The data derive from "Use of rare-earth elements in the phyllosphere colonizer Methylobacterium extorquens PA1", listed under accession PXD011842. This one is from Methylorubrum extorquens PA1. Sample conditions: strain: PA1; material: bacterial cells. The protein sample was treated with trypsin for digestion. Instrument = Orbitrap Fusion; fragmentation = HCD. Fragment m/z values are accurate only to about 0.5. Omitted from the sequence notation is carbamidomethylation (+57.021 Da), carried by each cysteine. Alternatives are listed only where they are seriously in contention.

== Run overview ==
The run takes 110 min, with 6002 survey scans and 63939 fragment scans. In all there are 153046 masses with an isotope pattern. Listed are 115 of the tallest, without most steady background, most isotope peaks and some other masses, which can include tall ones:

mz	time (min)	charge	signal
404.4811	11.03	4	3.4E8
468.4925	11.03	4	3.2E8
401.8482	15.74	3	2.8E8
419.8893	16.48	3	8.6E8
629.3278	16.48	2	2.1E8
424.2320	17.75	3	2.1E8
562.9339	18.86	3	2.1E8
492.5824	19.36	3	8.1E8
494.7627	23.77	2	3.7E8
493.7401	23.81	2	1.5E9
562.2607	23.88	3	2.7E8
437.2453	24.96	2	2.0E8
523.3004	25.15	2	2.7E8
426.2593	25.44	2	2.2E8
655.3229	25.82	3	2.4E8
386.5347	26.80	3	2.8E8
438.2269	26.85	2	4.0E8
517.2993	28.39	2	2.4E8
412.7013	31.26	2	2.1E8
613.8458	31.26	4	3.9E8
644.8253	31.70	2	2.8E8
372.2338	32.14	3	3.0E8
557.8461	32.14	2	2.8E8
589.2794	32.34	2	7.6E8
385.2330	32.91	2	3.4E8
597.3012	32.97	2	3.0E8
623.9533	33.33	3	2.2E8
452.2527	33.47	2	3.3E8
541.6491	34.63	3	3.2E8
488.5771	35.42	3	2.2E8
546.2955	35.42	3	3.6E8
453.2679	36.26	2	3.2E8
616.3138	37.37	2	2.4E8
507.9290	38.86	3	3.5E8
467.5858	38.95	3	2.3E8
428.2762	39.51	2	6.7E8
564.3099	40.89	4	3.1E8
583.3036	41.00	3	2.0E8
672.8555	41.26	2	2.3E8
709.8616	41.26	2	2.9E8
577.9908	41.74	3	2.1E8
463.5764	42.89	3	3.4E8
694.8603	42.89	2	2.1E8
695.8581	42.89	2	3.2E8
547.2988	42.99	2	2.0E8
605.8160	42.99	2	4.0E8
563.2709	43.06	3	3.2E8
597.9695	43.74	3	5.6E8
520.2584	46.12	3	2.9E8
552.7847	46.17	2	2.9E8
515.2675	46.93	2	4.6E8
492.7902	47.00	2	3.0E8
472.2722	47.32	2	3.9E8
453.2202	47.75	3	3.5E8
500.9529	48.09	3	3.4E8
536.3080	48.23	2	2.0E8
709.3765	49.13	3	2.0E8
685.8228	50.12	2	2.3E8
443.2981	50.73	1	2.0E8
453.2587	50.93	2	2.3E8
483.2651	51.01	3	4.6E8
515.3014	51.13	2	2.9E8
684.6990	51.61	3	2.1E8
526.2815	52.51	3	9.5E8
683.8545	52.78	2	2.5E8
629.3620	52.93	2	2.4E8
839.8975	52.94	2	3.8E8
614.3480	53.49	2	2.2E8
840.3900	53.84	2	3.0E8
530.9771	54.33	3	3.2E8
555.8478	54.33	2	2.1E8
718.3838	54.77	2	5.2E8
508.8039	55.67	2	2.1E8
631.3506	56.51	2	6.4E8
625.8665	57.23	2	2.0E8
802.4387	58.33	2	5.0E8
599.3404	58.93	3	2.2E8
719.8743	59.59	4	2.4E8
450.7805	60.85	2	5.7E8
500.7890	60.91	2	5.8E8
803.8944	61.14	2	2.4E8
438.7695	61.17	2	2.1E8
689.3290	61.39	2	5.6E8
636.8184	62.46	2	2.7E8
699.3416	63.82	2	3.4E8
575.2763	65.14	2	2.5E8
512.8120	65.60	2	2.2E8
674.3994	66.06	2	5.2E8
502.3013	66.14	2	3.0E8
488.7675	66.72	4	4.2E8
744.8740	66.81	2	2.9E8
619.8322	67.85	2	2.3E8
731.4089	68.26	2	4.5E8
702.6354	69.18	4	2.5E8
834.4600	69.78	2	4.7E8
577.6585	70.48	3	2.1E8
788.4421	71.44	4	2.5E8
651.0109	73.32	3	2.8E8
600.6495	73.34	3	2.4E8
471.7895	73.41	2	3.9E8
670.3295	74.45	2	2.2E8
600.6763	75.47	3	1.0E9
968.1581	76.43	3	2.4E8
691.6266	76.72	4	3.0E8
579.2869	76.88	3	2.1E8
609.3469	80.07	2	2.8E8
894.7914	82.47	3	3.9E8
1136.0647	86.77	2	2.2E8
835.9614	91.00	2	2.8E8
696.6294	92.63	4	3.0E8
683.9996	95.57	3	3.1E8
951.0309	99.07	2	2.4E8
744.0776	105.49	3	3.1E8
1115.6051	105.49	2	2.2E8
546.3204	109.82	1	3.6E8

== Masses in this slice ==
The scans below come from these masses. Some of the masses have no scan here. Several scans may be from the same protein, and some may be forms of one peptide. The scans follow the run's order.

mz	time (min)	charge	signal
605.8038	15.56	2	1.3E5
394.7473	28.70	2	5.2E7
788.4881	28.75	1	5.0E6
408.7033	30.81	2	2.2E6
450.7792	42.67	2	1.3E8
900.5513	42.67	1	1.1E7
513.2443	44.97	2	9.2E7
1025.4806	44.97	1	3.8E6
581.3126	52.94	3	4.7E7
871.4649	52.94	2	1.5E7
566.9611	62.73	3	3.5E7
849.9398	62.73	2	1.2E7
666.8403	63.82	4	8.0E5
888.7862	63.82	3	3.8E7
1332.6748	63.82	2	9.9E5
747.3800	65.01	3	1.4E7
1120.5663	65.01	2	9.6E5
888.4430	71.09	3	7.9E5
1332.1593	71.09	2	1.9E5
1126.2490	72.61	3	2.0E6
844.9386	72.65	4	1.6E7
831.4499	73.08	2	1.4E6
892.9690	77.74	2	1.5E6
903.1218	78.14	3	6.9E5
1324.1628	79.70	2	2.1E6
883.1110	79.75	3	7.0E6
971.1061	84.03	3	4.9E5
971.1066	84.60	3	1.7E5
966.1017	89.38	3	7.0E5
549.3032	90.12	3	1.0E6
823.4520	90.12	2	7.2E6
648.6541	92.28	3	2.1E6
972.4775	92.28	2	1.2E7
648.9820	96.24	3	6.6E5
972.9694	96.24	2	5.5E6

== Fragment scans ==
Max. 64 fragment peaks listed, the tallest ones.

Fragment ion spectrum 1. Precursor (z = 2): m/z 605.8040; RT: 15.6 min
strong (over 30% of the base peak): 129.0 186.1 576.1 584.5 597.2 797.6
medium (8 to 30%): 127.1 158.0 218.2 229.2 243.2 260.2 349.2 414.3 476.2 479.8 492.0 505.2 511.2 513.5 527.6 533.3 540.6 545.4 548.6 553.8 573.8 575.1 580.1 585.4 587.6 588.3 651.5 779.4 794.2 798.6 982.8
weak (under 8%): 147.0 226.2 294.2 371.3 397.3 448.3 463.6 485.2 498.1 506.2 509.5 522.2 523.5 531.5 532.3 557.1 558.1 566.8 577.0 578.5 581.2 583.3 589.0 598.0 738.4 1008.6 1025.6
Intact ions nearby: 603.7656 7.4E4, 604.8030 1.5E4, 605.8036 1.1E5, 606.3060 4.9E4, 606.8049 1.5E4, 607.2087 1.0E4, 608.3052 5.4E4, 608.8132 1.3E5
Explained peaks: 797.6 -> y7 | 597.2 -> parent-18^2 | 129.0 -> y1-18 | 158.0 -> b1 | 527.6 -> y10^2 | 798.6 -> y7 iso1 | 511.2 -> b5 | 218.2 -> y2 | 349.2 -> y3 | 229.2 -> b2 | 492.0 -> y9^2 | 982.8 -> y9 | 779.4 -> y7-18 | 414.3 -> b4 | 397.3 -> b4-17 | 147.0 -> y1 | 448.3 -> y4
Suggested sequence: (+43.01)-NAGKPDHVMAK
Confidence: 0.65
Next best: NAGK(+43.01)PDHVMAK - 0.10
From: Elongation factor Ts (tsf, A9W4G4, Methylorubrum extorquens), if the peptide is right

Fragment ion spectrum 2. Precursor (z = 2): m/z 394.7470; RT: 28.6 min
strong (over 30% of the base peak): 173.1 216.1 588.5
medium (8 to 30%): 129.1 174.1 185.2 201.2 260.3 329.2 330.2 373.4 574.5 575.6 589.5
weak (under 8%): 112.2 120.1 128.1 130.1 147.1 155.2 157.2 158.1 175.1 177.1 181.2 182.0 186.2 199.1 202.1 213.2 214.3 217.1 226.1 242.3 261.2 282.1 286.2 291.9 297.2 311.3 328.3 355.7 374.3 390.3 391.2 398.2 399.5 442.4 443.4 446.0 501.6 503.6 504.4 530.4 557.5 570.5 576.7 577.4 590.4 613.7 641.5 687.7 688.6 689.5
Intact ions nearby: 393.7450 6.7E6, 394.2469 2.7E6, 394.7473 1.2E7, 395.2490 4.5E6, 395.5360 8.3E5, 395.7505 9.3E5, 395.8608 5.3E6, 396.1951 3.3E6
Explained peaks: 173.1 -> a2 | 588.5 -> y5 | 260.3 -> y2 or a3 | 129.1 -> y1-18 | 373.4 -> y3 | 201.2 -> b2 | 147.1 -> y1 | 374.3 -> y3 iso1
Suggested sequence: TVSQILK
Confidence: 0.95
From: Elongation factor Ts (tsf, A9W4G4, Methylorubrum extorquens)

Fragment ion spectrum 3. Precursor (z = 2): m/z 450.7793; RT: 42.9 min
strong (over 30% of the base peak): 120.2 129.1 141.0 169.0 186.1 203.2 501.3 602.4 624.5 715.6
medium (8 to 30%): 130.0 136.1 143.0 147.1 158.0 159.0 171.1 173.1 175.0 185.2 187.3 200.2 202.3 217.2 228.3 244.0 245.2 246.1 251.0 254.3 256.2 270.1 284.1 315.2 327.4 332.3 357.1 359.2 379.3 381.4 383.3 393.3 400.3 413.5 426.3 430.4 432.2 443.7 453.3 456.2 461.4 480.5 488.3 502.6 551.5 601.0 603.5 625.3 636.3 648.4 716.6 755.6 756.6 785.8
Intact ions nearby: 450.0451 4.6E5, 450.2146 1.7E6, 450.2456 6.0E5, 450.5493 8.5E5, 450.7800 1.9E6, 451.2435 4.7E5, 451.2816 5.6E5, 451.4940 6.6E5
Explained peaks: 186.1 -> b2 | 602.4 -> y6 | 501.3 -> y5 | 169.0 -> b2-17 | 715.6 -> y7 | 129.1 -> y1-18 | 246.1 -> y2 | 147.1 -> y1 | 158.0 -> a2 | 603.5 -> y6 iso1 | 400.3 -> b4 | 716.6 -> y7 iso1 | 430.4 -> y4 | 359.2 -> y3
Suggested sequence: ANITAALVK
Confidence: 0.99
From: Elongation factor Ts (tsf, A9W4G4, Methylorubrum extorquens)

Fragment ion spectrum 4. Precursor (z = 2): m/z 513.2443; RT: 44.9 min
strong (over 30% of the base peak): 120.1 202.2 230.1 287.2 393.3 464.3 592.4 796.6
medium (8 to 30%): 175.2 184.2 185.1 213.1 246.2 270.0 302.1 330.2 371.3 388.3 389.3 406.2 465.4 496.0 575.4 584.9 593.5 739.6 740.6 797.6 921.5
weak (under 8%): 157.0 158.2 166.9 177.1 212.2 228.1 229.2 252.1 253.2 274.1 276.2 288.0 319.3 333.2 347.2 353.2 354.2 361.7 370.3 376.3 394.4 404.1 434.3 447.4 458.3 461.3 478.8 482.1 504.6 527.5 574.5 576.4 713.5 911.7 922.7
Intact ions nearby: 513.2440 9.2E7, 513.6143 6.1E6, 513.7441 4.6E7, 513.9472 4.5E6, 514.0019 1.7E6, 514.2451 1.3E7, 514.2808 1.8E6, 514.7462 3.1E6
Explained peaks: 592.4 -> y5 | 464.3 -> y4 | 230.1 -> b2 | 796.6 -> y7 | 393.3 -> y3 | 287.2 -> b3 | 202.2 -> a2 | 120.1 -> imm. F | 739.6 -> y6 | 575.4 -> y5-17 | 175.2 -> y1 | 465.4 -> y4 iso1 | 593.5 -> y5 iso1 | 246.2 -> y2 | 797.6 -> y7 iso1 | 406.2 -> a4 | 213.1 -> b2-17 | 740.6 -> y6 iso1 | 270.0 -> b3-17 | 212.2 -> b2-18 | 576.4 -> y5-17 iso1 | 229.2 -> y2-17 | 370.3 -> y6^2 | 158.2 -> y1-17 | 434.3 -> b4 | 376.3 -> y3-17 | 394.4 -> y3 iso1
Suggested sequence: NDGFQAFAR
Confidence: 0.99
From: Elongation factor Ts (tsf, A9W4G4, Methylorubrum extorquens)

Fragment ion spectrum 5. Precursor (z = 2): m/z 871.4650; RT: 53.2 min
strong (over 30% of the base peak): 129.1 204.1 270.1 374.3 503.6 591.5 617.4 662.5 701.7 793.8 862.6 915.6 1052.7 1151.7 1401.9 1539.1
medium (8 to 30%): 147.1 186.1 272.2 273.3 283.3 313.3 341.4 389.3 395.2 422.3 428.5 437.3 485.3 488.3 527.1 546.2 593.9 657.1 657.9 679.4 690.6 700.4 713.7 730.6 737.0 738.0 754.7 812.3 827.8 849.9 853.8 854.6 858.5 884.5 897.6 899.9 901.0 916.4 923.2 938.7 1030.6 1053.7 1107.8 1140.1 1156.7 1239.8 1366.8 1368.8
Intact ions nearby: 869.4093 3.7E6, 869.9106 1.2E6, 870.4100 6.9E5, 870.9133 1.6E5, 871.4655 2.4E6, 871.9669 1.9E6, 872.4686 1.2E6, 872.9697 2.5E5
Explained peaks: 1052.7 -> y10 | 204.1 -> y2 | 915.6 -> y9 | 374.3 -> y4 | 862.6 -> parent-18^2 | 1151.7 -> y11 | 1539.1 -> b15 | 1401.9 -> y13 | 793.8 -> y15^2 | 270.1 -> b3 | 591.5 -> b6 | 617.4 -> y6 | 701.7 -> y13^2 | 129.1 -> a2 or y1-18 | 662.5 -> a7 | 730.6 -> y7 | 737.0 -> y14^2 | 527.1 -> y10^2 | 858.5 -> y8 | 1368.8 -> b13 | 1053.7 -> y10 iso1 | 657.9 -> y12^2 | 690.6 -> b7 | 884.5 -> b9 | 428.5 -> b5 | 341.4 -> b4 | 897.6 -> y9-18 | 1107.8 -> b11-18 | 1239.8 -> b12 | 147.1 -> y1 | 313.3 -> a4
Suggested sequence: GVIASYVHGQINEGLGK
Confidence: 0.99
From: Elongation factor Ts (tsf, A9W4G4, Methylorubrum extorquens)

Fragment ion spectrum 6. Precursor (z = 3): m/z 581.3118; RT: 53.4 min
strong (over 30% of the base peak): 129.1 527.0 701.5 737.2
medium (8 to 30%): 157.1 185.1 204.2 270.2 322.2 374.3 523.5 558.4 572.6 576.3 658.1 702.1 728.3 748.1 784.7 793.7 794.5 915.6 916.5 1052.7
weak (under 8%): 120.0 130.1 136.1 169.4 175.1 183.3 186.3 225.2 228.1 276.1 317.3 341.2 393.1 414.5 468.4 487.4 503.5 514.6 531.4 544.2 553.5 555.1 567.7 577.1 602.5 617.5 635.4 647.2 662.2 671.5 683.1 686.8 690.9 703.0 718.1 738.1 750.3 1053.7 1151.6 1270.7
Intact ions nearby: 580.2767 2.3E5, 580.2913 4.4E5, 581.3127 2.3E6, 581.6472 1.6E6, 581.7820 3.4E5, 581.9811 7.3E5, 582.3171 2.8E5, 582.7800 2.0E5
Same neutral mass as scan 5, in a different charge state and at about the same time. Shared peaks include scan 5's y9, y10, y10^2, y11, y12^2, y13^2, y14^2 and y15^2.
Explained peaks: 737.2 -> y14^2 | 129.1 -> a2 or y1-18 | 701.5 -> y13^2 | 527.0 -> y10^2 | 793.7 -> y15^2 | 157.1 -> b2 | 915.6 -> y9 | 728.3 -> y14-18^2 or y14-17^2 | 576.3 -> y11^2 | 204.2 -> y2 | 784.7 -> y15-18^2 | 1052.7 -> y10 | 523.5 -> y15-18^3 | 270.2 -> b3 | 658.1 -> y12^2 | 374.3 -> y4 | 916.5 -> y9 iso1 | 617.5 -> y6 | 136.1 -> imm. Y | 341.2 -> b4 | 317.3 -> y3 | 1053.7 -> y10 iso1 | 1151.6 -> y11 | 414.5 -> b8^2
Suggested sequence: GVIASYVHGQINEGLGK
Confidence: 0.99
From: Elongation factor Ts (tsf, A9W4G4, Methylorubrum extorquens)

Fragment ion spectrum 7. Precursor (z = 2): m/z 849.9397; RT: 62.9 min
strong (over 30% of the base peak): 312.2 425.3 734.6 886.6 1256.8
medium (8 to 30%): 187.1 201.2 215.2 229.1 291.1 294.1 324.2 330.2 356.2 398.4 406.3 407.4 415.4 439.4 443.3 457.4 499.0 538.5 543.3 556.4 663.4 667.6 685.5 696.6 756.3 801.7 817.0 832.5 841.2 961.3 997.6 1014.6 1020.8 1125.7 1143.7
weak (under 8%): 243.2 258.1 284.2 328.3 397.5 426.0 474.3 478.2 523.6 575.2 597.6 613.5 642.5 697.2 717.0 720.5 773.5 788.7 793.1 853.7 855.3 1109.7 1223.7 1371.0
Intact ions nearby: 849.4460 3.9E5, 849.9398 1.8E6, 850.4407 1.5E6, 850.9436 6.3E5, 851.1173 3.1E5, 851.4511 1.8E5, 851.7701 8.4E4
Explained peaks: 886.6 -> y8 | 312.2 -> b3-18 | 425.3 -> b4-18 | 1256.8 -> y11 | 1143.7 -> y10 | 997.6 -> y9-17 | 841.2 -> parent-18^2 | 543.3 -> y5 | 499.0 -> y9-18^2 | 291.1 -> y3 | 201.2 -> a2 | 443.3 -> b4 | 556.4 -> b5 | 685.5 -> b6 | 406.3 -> y4 | 229.1 -> b2 | 330.2 -> b3 | 415.4 -> a4 | 538.5 -> b5-18 | 1014.6 -> y9 | 642.5 -> y6
Suggested sequence: EVTLLEQPFVHDGSK
Confidence: 0.99
From: Elongation factor Ts (tsf, A9W4G4, Methylorubrum extorquens)

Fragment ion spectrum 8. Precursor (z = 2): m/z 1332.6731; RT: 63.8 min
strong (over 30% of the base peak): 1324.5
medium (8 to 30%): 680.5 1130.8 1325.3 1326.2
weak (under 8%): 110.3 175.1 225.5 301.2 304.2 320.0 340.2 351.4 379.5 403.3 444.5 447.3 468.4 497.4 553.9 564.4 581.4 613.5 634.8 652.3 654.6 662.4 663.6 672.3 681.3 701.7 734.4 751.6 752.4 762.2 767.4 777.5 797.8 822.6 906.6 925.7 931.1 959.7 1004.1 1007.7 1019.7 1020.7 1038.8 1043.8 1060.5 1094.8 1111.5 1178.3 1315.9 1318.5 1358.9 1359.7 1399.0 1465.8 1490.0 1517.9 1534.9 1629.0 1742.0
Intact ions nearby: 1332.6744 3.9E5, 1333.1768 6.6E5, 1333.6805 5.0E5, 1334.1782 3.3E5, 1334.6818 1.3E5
Explained peaks: 1130.8 -> y11 | 680.5 -> b6 | 564.4 -> b5-17 | 1019.7 -> b10-18 | 701.7 -> y6 | 681.3 -> b6 iso1 | 581.4 -> b5 | 663.6 -> b6-17 | 403.3 -> y3 | 1358.9 -> y13 | 1742.0 -> y17 | 444.5 -> b4 | 175.1 -> y1 | 662.4 -> b6-18 | 304.2 -> y2 | 751.6 -> b7 | 1359.7 -> y13 iso1 | 110.3 -> imm. H | 1534.9 -> b15 | 734.4 -> b7-17 | 822.6 -> b8 | 906.6 -> b9-17 | 1517.9 -> b15-17
Suggested sequence: QIAMHVAATNPTALDASGVDQAVVER
Confidence: 0.90
From: Elongation factor Ts (tsf, A9W4G4, Methylorubrum extorquens)

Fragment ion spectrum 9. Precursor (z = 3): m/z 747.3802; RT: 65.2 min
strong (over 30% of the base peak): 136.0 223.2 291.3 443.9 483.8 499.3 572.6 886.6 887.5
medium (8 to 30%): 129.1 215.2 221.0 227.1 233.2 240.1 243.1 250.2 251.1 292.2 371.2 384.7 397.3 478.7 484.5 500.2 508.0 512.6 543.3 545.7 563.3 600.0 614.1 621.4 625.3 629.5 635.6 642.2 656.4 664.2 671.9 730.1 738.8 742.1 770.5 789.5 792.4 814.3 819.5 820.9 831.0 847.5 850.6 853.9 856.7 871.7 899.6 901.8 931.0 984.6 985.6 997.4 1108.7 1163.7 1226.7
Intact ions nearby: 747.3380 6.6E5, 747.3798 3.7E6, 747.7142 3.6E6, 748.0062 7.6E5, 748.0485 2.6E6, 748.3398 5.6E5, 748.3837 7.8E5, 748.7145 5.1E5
Compared with scan 7, the neutral mass is about 541.25 Da heavier. Shared peaks include that scan's y3, y5 and y8. Moved by the same mass: scan 7's b2 to 770.5 (b6 here), b3 to 871.7 (b7 here), b4 to 984.6 (b8 here), b6 to 1226.7 (b10 here).
Explained peaks: 886.6 -> y8 | 443.9 -> y8^2 | 223.2 -> a2 | 136.0 -> imm. Y | 291.3 -> y3 | 572.6 -> y10^2 | 887.5 -> y8 iso1 | 984.6 -> b8 | 543.3 -> y5 | 251.1 -> b2 | 871.7 -> b7 | 1226.7 -> b10 | 508.0 -> y9^2 | 789.5 -> y7 | 985.6 -> b8 iso1 | 770.5 -> b6 | 614.1 -> b10^2 | 233.2 -> b2-18 | 625.3 -> y6-17
Suggested sequence: SYYKEVTLLEQPFVHDGSK
Confidence: 0.99
From: Elongation factor Ts (tsf, A9W4G4, Methylorubrum extorquens)

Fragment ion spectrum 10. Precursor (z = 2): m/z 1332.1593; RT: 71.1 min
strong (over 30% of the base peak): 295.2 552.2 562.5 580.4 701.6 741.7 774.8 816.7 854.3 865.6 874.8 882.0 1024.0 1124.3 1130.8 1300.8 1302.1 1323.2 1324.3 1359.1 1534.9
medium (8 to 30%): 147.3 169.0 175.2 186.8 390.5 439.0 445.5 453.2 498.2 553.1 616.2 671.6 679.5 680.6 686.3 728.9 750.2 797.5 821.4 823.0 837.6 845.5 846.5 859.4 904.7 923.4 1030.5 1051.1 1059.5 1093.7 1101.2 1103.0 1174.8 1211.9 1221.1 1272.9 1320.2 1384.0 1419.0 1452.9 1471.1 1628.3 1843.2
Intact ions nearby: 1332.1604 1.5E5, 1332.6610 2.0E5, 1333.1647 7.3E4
Relative to scan 8, this peptide measures about 1.03 Da lighter. Recurring here: that scan's y6, y11 and y13.
Explained peaks: 580.4 -> b5 | 1130.8 -> y11 | 1359.1 -> y13 | 701.6 -> y6 | 816.7 -> y7 | 1323.2 -> parent-18^2 | 562.5 -> b5-18 | 1419.0 -> b14 | 1843.2 -> y18 | 679.5 -> b6 | 904.7 -> b9-18
Suggested sequence: (-17.03)-QIAM(+15.99)HVAATNPTALDASGVDQAVVER
Confidence: 0.99
From: Elongation factor Ts (tsf, A9W4G4, Methylorubrum extorquens)

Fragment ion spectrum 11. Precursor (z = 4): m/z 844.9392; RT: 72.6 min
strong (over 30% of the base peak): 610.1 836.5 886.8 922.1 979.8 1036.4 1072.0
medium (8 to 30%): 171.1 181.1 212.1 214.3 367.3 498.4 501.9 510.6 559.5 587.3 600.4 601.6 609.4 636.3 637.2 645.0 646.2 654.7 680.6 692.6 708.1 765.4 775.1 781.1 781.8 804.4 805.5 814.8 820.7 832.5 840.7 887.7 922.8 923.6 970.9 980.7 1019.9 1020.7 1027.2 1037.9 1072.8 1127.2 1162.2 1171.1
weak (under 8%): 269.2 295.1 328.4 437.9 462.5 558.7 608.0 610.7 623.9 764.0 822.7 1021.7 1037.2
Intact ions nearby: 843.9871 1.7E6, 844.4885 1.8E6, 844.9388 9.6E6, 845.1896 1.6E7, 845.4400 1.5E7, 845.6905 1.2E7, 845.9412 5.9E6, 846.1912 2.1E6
Explained peaks: 979.8 -> y18^2 | 886.8 -> y16^2 | 1072.0 -> y20^2 | 1036.4 -> y19^2 | 922.1 -> y17^2 | 840.7 -> parent-18^4 | 781.1 -> y22^3 | 1171.1 -> y22^2 | 498.4 -> y4-17 | 804.4 -> b8-18 | 1027.2 -> y19-18^2 | 462.5 -> b9^2 | 608.0 -> y10^2 | 295.1 -> b3-18
Suggested sequence: QIAMHVAATNPTALDASGVDQAVVERESNILR
Confidence: 0.90
From: Elongation factor Ts (tsf, A9W4G4, Methylorubrum extorquens)

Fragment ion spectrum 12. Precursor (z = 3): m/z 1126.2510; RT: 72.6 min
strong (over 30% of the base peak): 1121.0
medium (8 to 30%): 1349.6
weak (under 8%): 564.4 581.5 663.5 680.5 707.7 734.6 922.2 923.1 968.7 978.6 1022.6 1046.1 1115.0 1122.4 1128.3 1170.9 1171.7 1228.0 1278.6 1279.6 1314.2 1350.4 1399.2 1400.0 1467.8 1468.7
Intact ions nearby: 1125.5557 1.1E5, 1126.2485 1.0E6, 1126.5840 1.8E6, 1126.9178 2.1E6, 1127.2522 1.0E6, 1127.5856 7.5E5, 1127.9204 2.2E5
Explained peaks: 1349.6 -> y26^2 | 1170.9 -> y22^2 | 1399.2 -> y27^2 | 1046.1 -> y30^3 | 922.2 -> y17^2 | 707.7 -> y12^2 | 680.5 -> b6 | 1228.0 -> y23^2
Suggested sequence: QIAMHVAATNPTALDASGVDQAVVERESNILR
Confidence: 0.90
From: Elongation factor Ts (tsf, A9W4G4, Methylorubrum extorquens)

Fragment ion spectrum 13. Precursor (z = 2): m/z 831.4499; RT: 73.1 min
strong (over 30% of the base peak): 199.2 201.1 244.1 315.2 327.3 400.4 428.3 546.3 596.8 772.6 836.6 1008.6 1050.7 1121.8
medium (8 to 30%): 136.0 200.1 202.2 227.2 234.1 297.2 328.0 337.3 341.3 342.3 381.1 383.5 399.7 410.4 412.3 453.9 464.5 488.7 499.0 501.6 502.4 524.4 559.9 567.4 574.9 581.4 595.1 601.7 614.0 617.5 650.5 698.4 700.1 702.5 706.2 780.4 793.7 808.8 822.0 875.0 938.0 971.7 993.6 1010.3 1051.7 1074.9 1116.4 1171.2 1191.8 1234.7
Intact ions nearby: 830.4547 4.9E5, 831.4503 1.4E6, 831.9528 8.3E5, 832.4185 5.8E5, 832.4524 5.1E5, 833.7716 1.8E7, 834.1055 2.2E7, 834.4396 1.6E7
Explained peaks: 836.6 -> y7 | 1121.8 -> y10 | 428.3 -> b4 | 315.2 -> b3 | 201.1 -> b2 | 400.4 -> a4 | 1050.7 -> y9 | 410.4 -> b4-18 | 650.5 -> y5 | 808.8 -> b8-18 | 524.4 -> b5-17 | 1234.7 -> y11 | 1051.7 -> y9 iso1 | 297.2 -> b3-18
Suggested sequence: LSNLIATIGENM(+15.99)TLR
Confidence: 0.99
From: Elongation factor Ts (tsf, A9W4G4, Methylorubrum extorquens)

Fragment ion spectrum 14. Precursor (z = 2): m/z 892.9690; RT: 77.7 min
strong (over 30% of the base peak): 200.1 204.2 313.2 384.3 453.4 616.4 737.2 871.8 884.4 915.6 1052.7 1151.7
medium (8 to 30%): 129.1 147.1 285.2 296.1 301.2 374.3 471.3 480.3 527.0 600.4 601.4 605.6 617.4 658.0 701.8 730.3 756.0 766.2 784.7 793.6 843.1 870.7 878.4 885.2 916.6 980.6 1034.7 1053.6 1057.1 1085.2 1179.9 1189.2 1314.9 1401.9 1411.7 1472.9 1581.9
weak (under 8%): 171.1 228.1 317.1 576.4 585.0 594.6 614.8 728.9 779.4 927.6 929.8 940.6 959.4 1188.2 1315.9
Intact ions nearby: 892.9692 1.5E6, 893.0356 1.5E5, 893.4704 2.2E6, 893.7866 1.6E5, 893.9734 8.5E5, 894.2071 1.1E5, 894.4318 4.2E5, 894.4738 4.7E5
Relative to scan 5, the neutral mass is about 43.01 Da heavier. The peaks in common include that scan's y9, y10, y10^2, y11, y12^2, y13, y14^2 and y15^2. Shifted by that mass: that scan's b3 to 313.2, b4 to 384.3, b5 to 471.3, b9 to 927.6, b13 to 1411.7.
Explained peaks: 1052.7 -> y10 | 313.2 -> b3 | 384.3 -> b4 | 200.1 -> b2 | 737.2 -> y14^2 | 884.4 -> parent-18^2 | 1151.7 -> y11 | 915.6 -> y9 | 453.4 -> b5-18 | 204.2 -> y2 | 616.4 -> b6-18 | 1472.9 -> y14 | 374.3 -> y4 | 471.3 -> b5 | 527.0 -> y10^2 | 658.0 -> y12^2 | 617.4 -> y6 | 1401.9 -> y13 | 129.1 -> y1-18 | 916.6 -> y9 iso1 | 793.6 -> y15^2 | 843.1 -> y16^2 | 1411.7 -> b13 | 147.1 -> y1 | 1053.6 -> y10 iso1 | 784.7 -> y15-18^2 | 1314.9 -> y12 | 1581.9 -> b15 | 600.4 -> y6-17 | 285.2 -> a3 | 585.0 -> b11^2 | 317.1 -> y3 | 1315.9 -> y12 iso1 | 927.6 -> b9 | 576.4 -> y11^2
Suggested sequence: (+43.01)-GVIASYVHGQINEGLGK
Confidence: 0.90
From: Elongation factor Ts (tsf, A9W4G4, Methylorubrum extorquens)

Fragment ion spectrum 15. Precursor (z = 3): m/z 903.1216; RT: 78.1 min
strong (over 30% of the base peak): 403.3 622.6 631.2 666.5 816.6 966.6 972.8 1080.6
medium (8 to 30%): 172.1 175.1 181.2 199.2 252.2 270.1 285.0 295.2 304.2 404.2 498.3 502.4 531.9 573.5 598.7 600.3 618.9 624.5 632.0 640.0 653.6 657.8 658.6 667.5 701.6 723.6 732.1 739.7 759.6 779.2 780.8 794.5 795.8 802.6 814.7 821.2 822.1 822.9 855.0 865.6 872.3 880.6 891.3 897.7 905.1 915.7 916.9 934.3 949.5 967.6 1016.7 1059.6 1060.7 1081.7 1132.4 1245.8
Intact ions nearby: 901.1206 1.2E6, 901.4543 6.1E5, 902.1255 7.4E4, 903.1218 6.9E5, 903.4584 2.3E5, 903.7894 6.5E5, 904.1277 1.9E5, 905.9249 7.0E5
Relative to scan 8, the neutral mass is about 43.01 Da heavier. Shared peaks include scan 8's y1, y2, y3 and y6. Moved by the same mass: scan 8's b5 to 624.5, b7 to 794.5, b8 to 865.6.
Explained peaks: 666.5 -> b13-18^2 | 403.3 -> y3 | 972.8 -> y9 | 816.6 -> y7 | 1080.6 -> b10 | 966.6 -> b9 | 502.4 -> y4 | 1059.6 -> y10 | 794.5 -> b7 | 701.6 -> y6 | 1081.7 -> b10 iso1 | 172.1 -> b1 | 175.1 -> y1 | 865.6 -> b8 | 304.2 -> y2 | 404.2 -> y3 iso1 | 732.1 -> b14^2 | 640.0 -> b12^2 | 915.7 -> y8 | 967.6 -> b9 iso1 | 814.7 -> y16^2 | 1245.8 -> y12 | 1060.7 -> y10 iso1 | 624.5 -> b5 | 573.5 -> y5
Suggested sequence: (+43.01)-QIAMHVAATNPTALDASGVDQAVVER
Confidence: 0.90
From: Elongation factor Ts (tsf, A9W4G4, Methylorubrum extorquens)

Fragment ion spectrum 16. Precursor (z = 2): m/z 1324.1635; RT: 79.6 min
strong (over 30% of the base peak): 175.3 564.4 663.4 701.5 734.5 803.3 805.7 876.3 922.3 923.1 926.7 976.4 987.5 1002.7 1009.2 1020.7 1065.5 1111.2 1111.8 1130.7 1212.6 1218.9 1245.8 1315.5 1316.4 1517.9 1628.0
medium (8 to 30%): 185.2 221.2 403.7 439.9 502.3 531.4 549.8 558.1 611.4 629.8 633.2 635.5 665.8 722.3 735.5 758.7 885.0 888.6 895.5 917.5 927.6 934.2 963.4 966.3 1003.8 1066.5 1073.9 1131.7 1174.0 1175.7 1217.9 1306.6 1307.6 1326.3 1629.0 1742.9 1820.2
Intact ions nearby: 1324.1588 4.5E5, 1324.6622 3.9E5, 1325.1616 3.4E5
Compared with scan 10, this peptide measures about 15.99 Da lighter. The peaks in common include that scan's y6 and y11. Shifted by that mass: scan 10's b5 to 564.4, b6 to 663.4.
Explained peaks: 663.4 -> b6 | 564.4 -> b5 | 805.7 -> b8 | 1315.5 -> parent-18^2 | 701.5 -> y6 | 1130.7 -> y11 | 1628.0 -> y16 | 734.5 -> b7 | 1020.7 -> b10 | 1245.8 -> y12 | 1517.9 -> b15 | 1111.2 -> y22^2 | 922.3 -> y18^2 | 1002.7 -> b10-18 | 1212.6 -> y24^2 | 1218.9 -> b12 | 175.3 -> y1 | 735.5 -> b7 iso1 | 888.6 -> b9-18 | 502.3 -> y4 | 1131.7 -> y11 iso1 | 635.5 -> a6 | 1629.0 -> y16 iso1 | 1073.9 -> b22^2
Suggested sequence: (-17.03)-QIAMHVAATNPTALDASGVDQAVVER
Confidence: 0.99
From: Elongation factor Ts (tsf, A9W4G4, Methylorubrum extorquens)

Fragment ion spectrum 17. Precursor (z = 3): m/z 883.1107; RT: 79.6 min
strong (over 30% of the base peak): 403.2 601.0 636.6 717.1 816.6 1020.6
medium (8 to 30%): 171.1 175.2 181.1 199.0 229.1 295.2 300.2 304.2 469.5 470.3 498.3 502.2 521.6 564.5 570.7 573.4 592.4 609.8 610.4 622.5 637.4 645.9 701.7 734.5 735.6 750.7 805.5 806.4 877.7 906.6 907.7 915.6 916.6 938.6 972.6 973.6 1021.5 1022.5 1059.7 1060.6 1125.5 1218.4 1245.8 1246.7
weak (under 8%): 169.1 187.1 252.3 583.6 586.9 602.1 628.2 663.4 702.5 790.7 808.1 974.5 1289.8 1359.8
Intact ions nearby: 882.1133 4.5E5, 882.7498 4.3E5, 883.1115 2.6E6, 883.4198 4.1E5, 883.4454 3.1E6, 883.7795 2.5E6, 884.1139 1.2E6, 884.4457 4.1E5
The same neutral mass as scan 16, at another charge and at about the same time. The peaks in common include that scan's b5, b6, b7, b8, b10, y1, y6 and y12.
Explained peaks: 636.6 -> b13-18^2 | 601.0 -> b12-18^2 | 1020.6 -> b10 | 403.2 -> y3 | 816.6 -> y7 | 972.6 -> y9 | 906.6 -> b9 | 304.2 -> y2 | 701.7 -> y6 | 915.6 -> y8 | 1059.7 -> y10 | 609.8 -> b12^2 | 750.7 -> b15-18^2 | 1021.5 -> b10 iso1 | 734.5 -> b7 | 1060.6 -> y10 iso1 | 1245.8 -> y12 | 573.4 -> y5 | 973.6 -> y9 iso1 | 175.2 -> y1 | 907.7 -> b9 iso1 | 805.5 -> b8 | 564.5 -> b5 | 1246.7 -> y12 iso1 | 1289.8 -> b13 | 702.5 -> y6 iso1 | 663.4 -> b6
Suggested sequence: (-17.03)-QIAMHVAATNPTALDASGVDQAVVER
Confidence: 0.99
From: Elongation factor Ts (tsf, A9W4G4, Methylorubrum extorquens)

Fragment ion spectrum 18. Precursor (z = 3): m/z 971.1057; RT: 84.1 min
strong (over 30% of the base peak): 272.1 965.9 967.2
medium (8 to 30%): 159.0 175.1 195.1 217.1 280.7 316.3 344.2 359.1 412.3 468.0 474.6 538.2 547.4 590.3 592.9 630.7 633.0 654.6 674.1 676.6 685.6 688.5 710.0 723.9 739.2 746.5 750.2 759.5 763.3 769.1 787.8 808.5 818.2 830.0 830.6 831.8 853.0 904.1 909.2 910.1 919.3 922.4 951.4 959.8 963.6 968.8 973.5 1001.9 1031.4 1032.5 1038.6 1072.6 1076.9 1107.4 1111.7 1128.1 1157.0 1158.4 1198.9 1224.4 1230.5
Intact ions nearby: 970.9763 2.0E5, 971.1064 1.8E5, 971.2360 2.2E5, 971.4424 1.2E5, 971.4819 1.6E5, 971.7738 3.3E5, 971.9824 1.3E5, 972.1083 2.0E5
Explained peaks: 965.9 -> parent-17^3 | 1032.5 -> b20-18^2 | 830.6 -> y7 | 175.1 -> y1 | 759.5 -> y6 | 688.5 -> y5 | 1072.6 -> y9 | 1076.9 -> b21^2
Suggested sequence: TGAGMM(+15.99)DCKGALNETNGDLEAAVDWLR
Confidence: 0.50
Next best: TGAGM(+15.99)MDCKGALNETNGDLEAAVDWLR - 0.40
From: Elongation factor Ts (tsf, A9W4G4, Methylorubrum extorquens)

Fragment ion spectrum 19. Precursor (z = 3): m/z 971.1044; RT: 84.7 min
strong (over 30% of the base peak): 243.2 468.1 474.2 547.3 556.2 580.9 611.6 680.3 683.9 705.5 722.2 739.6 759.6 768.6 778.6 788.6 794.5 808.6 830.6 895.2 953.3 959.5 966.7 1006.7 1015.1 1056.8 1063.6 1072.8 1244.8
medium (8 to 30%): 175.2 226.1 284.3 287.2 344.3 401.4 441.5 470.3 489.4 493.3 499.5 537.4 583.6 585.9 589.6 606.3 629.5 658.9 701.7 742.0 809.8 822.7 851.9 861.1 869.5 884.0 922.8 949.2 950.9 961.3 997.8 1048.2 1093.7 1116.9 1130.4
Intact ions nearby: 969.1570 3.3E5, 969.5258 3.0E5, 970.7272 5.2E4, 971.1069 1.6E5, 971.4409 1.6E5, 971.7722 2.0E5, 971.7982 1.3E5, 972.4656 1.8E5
Explained peaks: 959.5 -> y8 | 474.2 -> y3 | 1072.8 -> y9 | 680.3 -> b7 | 768.6 -> b15-18^2 | 759.6 -> y6 | 547.3 -> b6-18 | 1244.8 -> y11 | 830.6 -> y7 | 175.2 -> y1 | 1116.9 -> y20^2 | 287.2 -> b4 | 589.6 -> y4 | 851.9 -> y15^2
Suggested sequence: TGAGMM(+15.99)DCKGALNETNGDLEAAVDWLR
Confidence: 0.70
Next best: TGAGM(+15.99)MDCKGALNETNGDLEAAVDWLR - 0.30
From: Elongation factor Ts (tsf, A9W4G4, Methylorubrum extorquens)

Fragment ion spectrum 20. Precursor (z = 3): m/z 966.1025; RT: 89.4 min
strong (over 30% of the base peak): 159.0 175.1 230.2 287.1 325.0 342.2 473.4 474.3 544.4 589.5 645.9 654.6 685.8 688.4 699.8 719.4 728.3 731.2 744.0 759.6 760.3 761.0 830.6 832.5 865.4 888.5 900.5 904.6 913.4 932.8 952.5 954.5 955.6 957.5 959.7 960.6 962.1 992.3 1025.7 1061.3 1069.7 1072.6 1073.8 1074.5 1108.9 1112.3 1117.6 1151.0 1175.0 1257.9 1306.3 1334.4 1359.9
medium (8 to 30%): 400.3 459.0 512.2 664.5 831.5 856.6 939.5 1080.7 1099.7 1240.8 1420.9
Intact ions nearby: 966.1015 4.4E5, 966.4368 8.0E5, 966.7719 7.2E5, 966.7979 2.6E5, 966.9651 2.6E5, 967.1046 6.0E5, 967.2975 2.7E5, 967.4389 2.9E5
Explained peaks: 959.7 -> y8 | 830.6 -> y7 | 731.2 -> y13^2 | 960.6 -> y8 iso1 | 759.6 -> y6 | 1359.9 -> y12 | 1334.4 -> y24^2 | 230.2 -> b3 | 654.6 -> b13^2 | 952.5 -> b9 | 589.5 -> y4 | 1072.6 -> y9 | 932.8 -> y26^3 | 1175.0 -> y21^2 | 474.3 -> y3 | 688.4 -> y5 | 175.1 -> y1 | 1069.7 -> b21^2 | 400.3 -> b5-18 | 1080.7 -> b11 | 831.5 -> y7 iso1 | 664.5 -> b7
Suggested sequence: TGAGMMDCKGALNETN(+0.98)GDLEAAVDWLR
Confidence: 0.60
Next best: TGAGMMDCKGALN(+0.98)ETNGDLEAAVDWLR - 0.25
From: Elongation factor Ts (tsf, A9W4G4, Methylorubrum extorquens)

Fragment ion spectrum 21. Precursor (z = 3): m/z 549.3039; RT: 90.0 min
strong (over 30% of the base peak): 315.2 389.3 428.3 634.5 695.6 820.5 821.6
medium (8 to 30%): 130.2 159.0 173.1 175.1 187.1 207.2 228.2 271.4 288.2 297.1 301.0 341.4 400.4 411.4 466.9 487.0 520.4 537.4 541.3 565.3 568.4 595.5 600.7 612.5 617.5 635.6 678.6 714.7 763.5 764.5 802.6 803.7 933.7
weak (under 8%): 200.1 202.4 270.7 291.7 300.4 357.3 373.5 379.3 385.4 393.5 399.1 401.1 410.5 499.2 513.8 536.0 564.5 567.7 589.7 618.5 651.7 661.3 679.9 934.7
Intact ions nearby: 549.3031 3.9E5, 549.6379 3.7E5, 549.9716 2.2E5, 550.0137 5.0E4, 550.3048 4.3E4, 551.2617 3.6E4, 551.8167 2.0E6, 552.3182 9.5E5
Compared with scan 13, this peptide measures about 16.00 Da lighter. Recurring here: scan 13's b3 and b4. Moved by the same mass: scan 13's y5 to 634.5, y7 to 820.5.
Explained peaks: 820.5 -> y7 | 634.5 -> y5 | 821.6 -> y7 iso1 | 428.3 -> b4 | 389.3 -> y3 | 315.2 -> b3 | 763.5 -> y6 | 175.1 -> y1 | 520.4 -> y4 | 635.6 -> y5 iso1 | 541.3 -> b5 | 764.5 -> y6 iso1 | 288.2 -> y2 | 933.7 -> y8 | 612.5 -> b6 | 173.1 -> a2 | 679.9 -> b13^2 | 934.7 -> y8 iso1 | 357.3 -> b7^2
Suggested sequence: LSNLIATIGENMTLR
Confidence: 0.99
From: Elongation factor Ts (tsf, A9W4G4, Methylorubrum extorquens)

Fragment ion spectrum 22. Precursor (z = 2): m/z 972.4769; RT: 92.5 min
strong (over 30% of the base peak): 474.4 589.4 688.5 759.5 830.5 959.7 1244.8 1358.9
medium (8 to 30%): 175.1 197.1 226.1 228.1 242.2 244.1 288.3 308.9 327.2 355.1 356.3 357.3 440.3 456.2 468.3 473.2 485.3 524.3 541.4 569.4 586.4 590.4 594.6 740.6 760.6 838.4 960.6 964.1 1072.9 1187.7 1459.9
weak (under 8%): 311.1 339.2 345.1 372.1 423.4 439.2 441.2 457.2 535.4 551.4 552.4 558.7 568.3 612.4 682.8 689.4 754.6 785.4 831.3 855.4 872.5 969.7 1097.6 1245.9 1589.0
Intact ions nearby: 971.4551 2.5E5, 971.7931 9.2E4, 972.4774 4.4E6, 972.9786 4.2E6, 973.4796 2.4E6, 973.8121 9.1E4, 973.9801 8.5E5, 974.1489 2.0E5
Explained peaks: 589.4 -> y4 | 830.5 -> y7 | 688.5 -> y5 | 1244.8 -> y11 | 759.5 -> y6 | 959.7 -> y8 | 1358.9 -> y12 | 474.4 -> y3 | 485.3 -> b5 | 288.3 -> y2 | 175.1 -> y1 | 1459.9 -> y13 | 1072.9 -> y9 | 242.2 -> b3 | 456.2 -> y3-18 | 356.3 -> b4 | 590.4 -> y4 iso1 | 760.6 -> y6 iso1 | 468.3 -> b5-17 | 1187.7 -> y10 | 586.4 -> b6 | 569.4 -> b6-17 | 594.6 -> y10^2 | 960.6 -> y8 iso1 | 1097.6 -> b11-17 | 689.4 -> y5 iso1 | 872.5 -> b9 | 1245.9 -> y11 iso1 | 339.2 -> b4-17 | 1589.0 -> y14 | 568.3 -> b6-18 | 855.4 -> b9-17
Suggested sequence: GALNETNGDLEAAVDWLR
Confidence: 0.99
From: Elongation factor Ts (tsf, A9W4G4, Methylorubrum extorquens)

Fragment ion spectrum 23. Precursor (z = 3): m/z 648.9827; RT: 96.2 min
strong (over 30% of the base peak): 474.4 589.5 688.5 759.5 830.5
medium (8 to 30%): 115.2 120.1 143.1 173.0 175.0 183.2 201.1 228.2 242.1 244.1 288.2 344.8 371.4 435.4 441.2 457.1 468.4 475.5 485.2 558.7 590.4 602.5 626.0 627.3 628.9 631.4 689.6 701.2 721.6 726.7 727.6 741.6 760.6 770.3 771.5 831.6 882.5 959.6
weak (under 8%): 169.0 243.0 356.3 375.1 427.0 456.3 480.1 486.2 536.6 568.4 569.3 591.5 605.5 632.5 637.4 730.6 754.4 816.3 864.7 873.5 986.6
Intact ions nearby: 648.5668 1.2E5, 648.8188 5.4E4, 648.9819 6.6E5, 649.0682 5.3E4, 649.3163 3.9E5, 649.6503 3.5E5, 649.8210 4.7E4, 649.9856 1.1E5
Against scan 22, the neutral mass is about 0.99 Da heavier. The peaks in common include that scan's y1, y2, y3, y4, y5, y6, y7 and y8.
Explained peaks: 589.5 -> y4 | 688.5 -> y5 | 474.4 -> y3 | 830.5 -> y7 | 759.5 -> y6 | 175.0 -> y1 | 689.6 -> y5 iso1 | 288.2 -> y2 | 590.4 -> y4 iso1 | 485.2 -> b5 | 475.5 -> y3 iso1 | 760.6 -> y6 iso1 | 959.6 -> y8 | 242.1 -> b3 | 831.6 -> y7 iso1 | 558.7 -> b11^2 | 741.6 -> y6-18 or b8-17 | 468.4 -> b5-17 | 344.8 -> y5^2 | 486.2 -> b5 iso1 | 568.4 -> b6-18 | 356.3 -> b4 | 873.5 -> b9 | 986.6 -> b10 | 456.3 -> y3-18
Suggested sequence: GALNETN(+0.98)GDLEAAVDWLR
Confidence: 0.95
From: Elongation factor Ts (tsf, A9W4G4, Methylorubrum extorquens)

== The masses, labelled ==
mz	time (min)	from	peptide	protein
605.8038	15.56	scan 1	(+43.01)-NAGKPDHVMAK (uncertain)	tsf, if the peptide is right
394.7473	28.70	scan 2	TVSQILK	tsf
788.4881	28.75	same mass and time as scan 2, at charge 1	TVSQILK	tsf
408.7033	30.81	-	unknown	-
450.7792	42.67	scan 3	ANITAALVK	tsf
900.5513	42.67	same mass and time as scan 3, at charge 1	ANITAALVK	tsf
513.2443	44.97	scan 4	NDGFQAFAR	tsf
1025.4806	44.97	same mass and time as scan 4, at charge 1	NDGFQAFAR	tsf
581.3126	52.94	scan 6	GVIASYVHGQINEGLGK	tsf
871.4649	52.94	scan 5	GVIASYVHGQINEGLGK	tsf
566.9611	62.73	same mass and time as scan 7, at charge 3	EVTLLEQPFVHDGSK	tsf
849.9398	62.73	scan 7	EVTLLEQPFVHDGSK	tsf
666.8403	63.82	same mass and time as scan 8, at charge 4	QIAMHVAATNPTALDASGVDQAVVER	tsf
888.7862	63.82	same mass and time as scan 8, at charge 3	QIAMHVAATNPTALDASGVDQAVVER	tsf
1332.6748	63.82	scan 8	QIAMHVAATNPTALDASGVDQAVVER	tsf
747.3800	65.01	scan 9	SYYKEVTLLEQPFVHDGSK	tsf
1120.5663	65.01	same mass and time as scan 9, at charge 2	SYYKEVTLLEQPFVHDGSK	tsf
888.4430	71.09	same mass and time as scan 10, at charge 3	(-17.03)-QIAM(+15.99)HVAATNPTALDASGVDQAVVER	tsf
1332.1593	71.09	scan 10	(-17.03)-QIAM(+15.99)HVAATNPTALDASGVDQAVVER	tsf
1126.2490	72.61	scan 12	QIAMHVAATNPTALDASGVDQAVVERESNILR	tsf
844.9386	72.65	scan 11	QIAMHVAATNPTALDASGVDQAVVERESNILR	tsf
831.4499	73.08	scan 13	LSNLIATIGENM(+15.99)TLR	tsf
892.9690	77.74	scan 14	(+43.01)-GVIASYVHGQINEGLGK	tsf
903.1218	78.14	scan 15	(+43.01)-QIAMHVAATNPTALDASGVDQAVVER	tsf
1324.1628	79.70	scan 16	(-17.03)-QIAMHVAATNPTALDASGVDQAVVER	tsf
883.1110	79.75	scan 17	(-17.03)-QIAMHVAATNPTALDASGVDQAVVER	tsf
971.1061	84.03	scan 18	TGAGMM(+15.99)DCKGALNETNGDLEAAVDWLR (site uncertain)	tsf
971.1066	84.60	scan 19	TGAGMM(+15.99)DCKGALNETNGDLEAAVDWLR (site uncertain)	tsf
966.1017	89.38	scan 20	TGAGMMDCKGALNETN(+0.98)GDLEAAVDWLR (site uncertain)	tsf
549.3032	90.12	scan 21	LSNLIATIGENMTLR	tsf
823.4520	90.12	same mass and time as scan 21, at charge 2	LSNLIATIGENMTLR	tsf
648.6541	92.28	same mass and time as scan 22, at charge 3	GALNETNGDLEAAVDWLR	tsf
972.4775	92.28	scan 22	GALNETNGDLEAAVDWLR	tsf
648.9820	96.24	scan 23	GALNETN(+0.98)GDLEAAVDWLR	tsf
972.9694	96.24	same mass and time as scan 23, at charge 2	GALNETN(+0.98)GDLEAAVDWLR	tsf

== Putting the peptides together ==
- Scans 2, 3, 4, 5, 6, 7, 8, 9, 10, 11, 12, 13, 14, 15, 16, 17, 18, 19, 20, 21, 22 and 23: 11 peptides of Elongation factor Ts (tsf, A9W4G4, Methylorubrum extorquens). These scans cover residues 2-10, 16-42, 86-94, 126-140, 150-166, 188-219 and 240-265 of its 306 residues. Scan 1 may belong here too.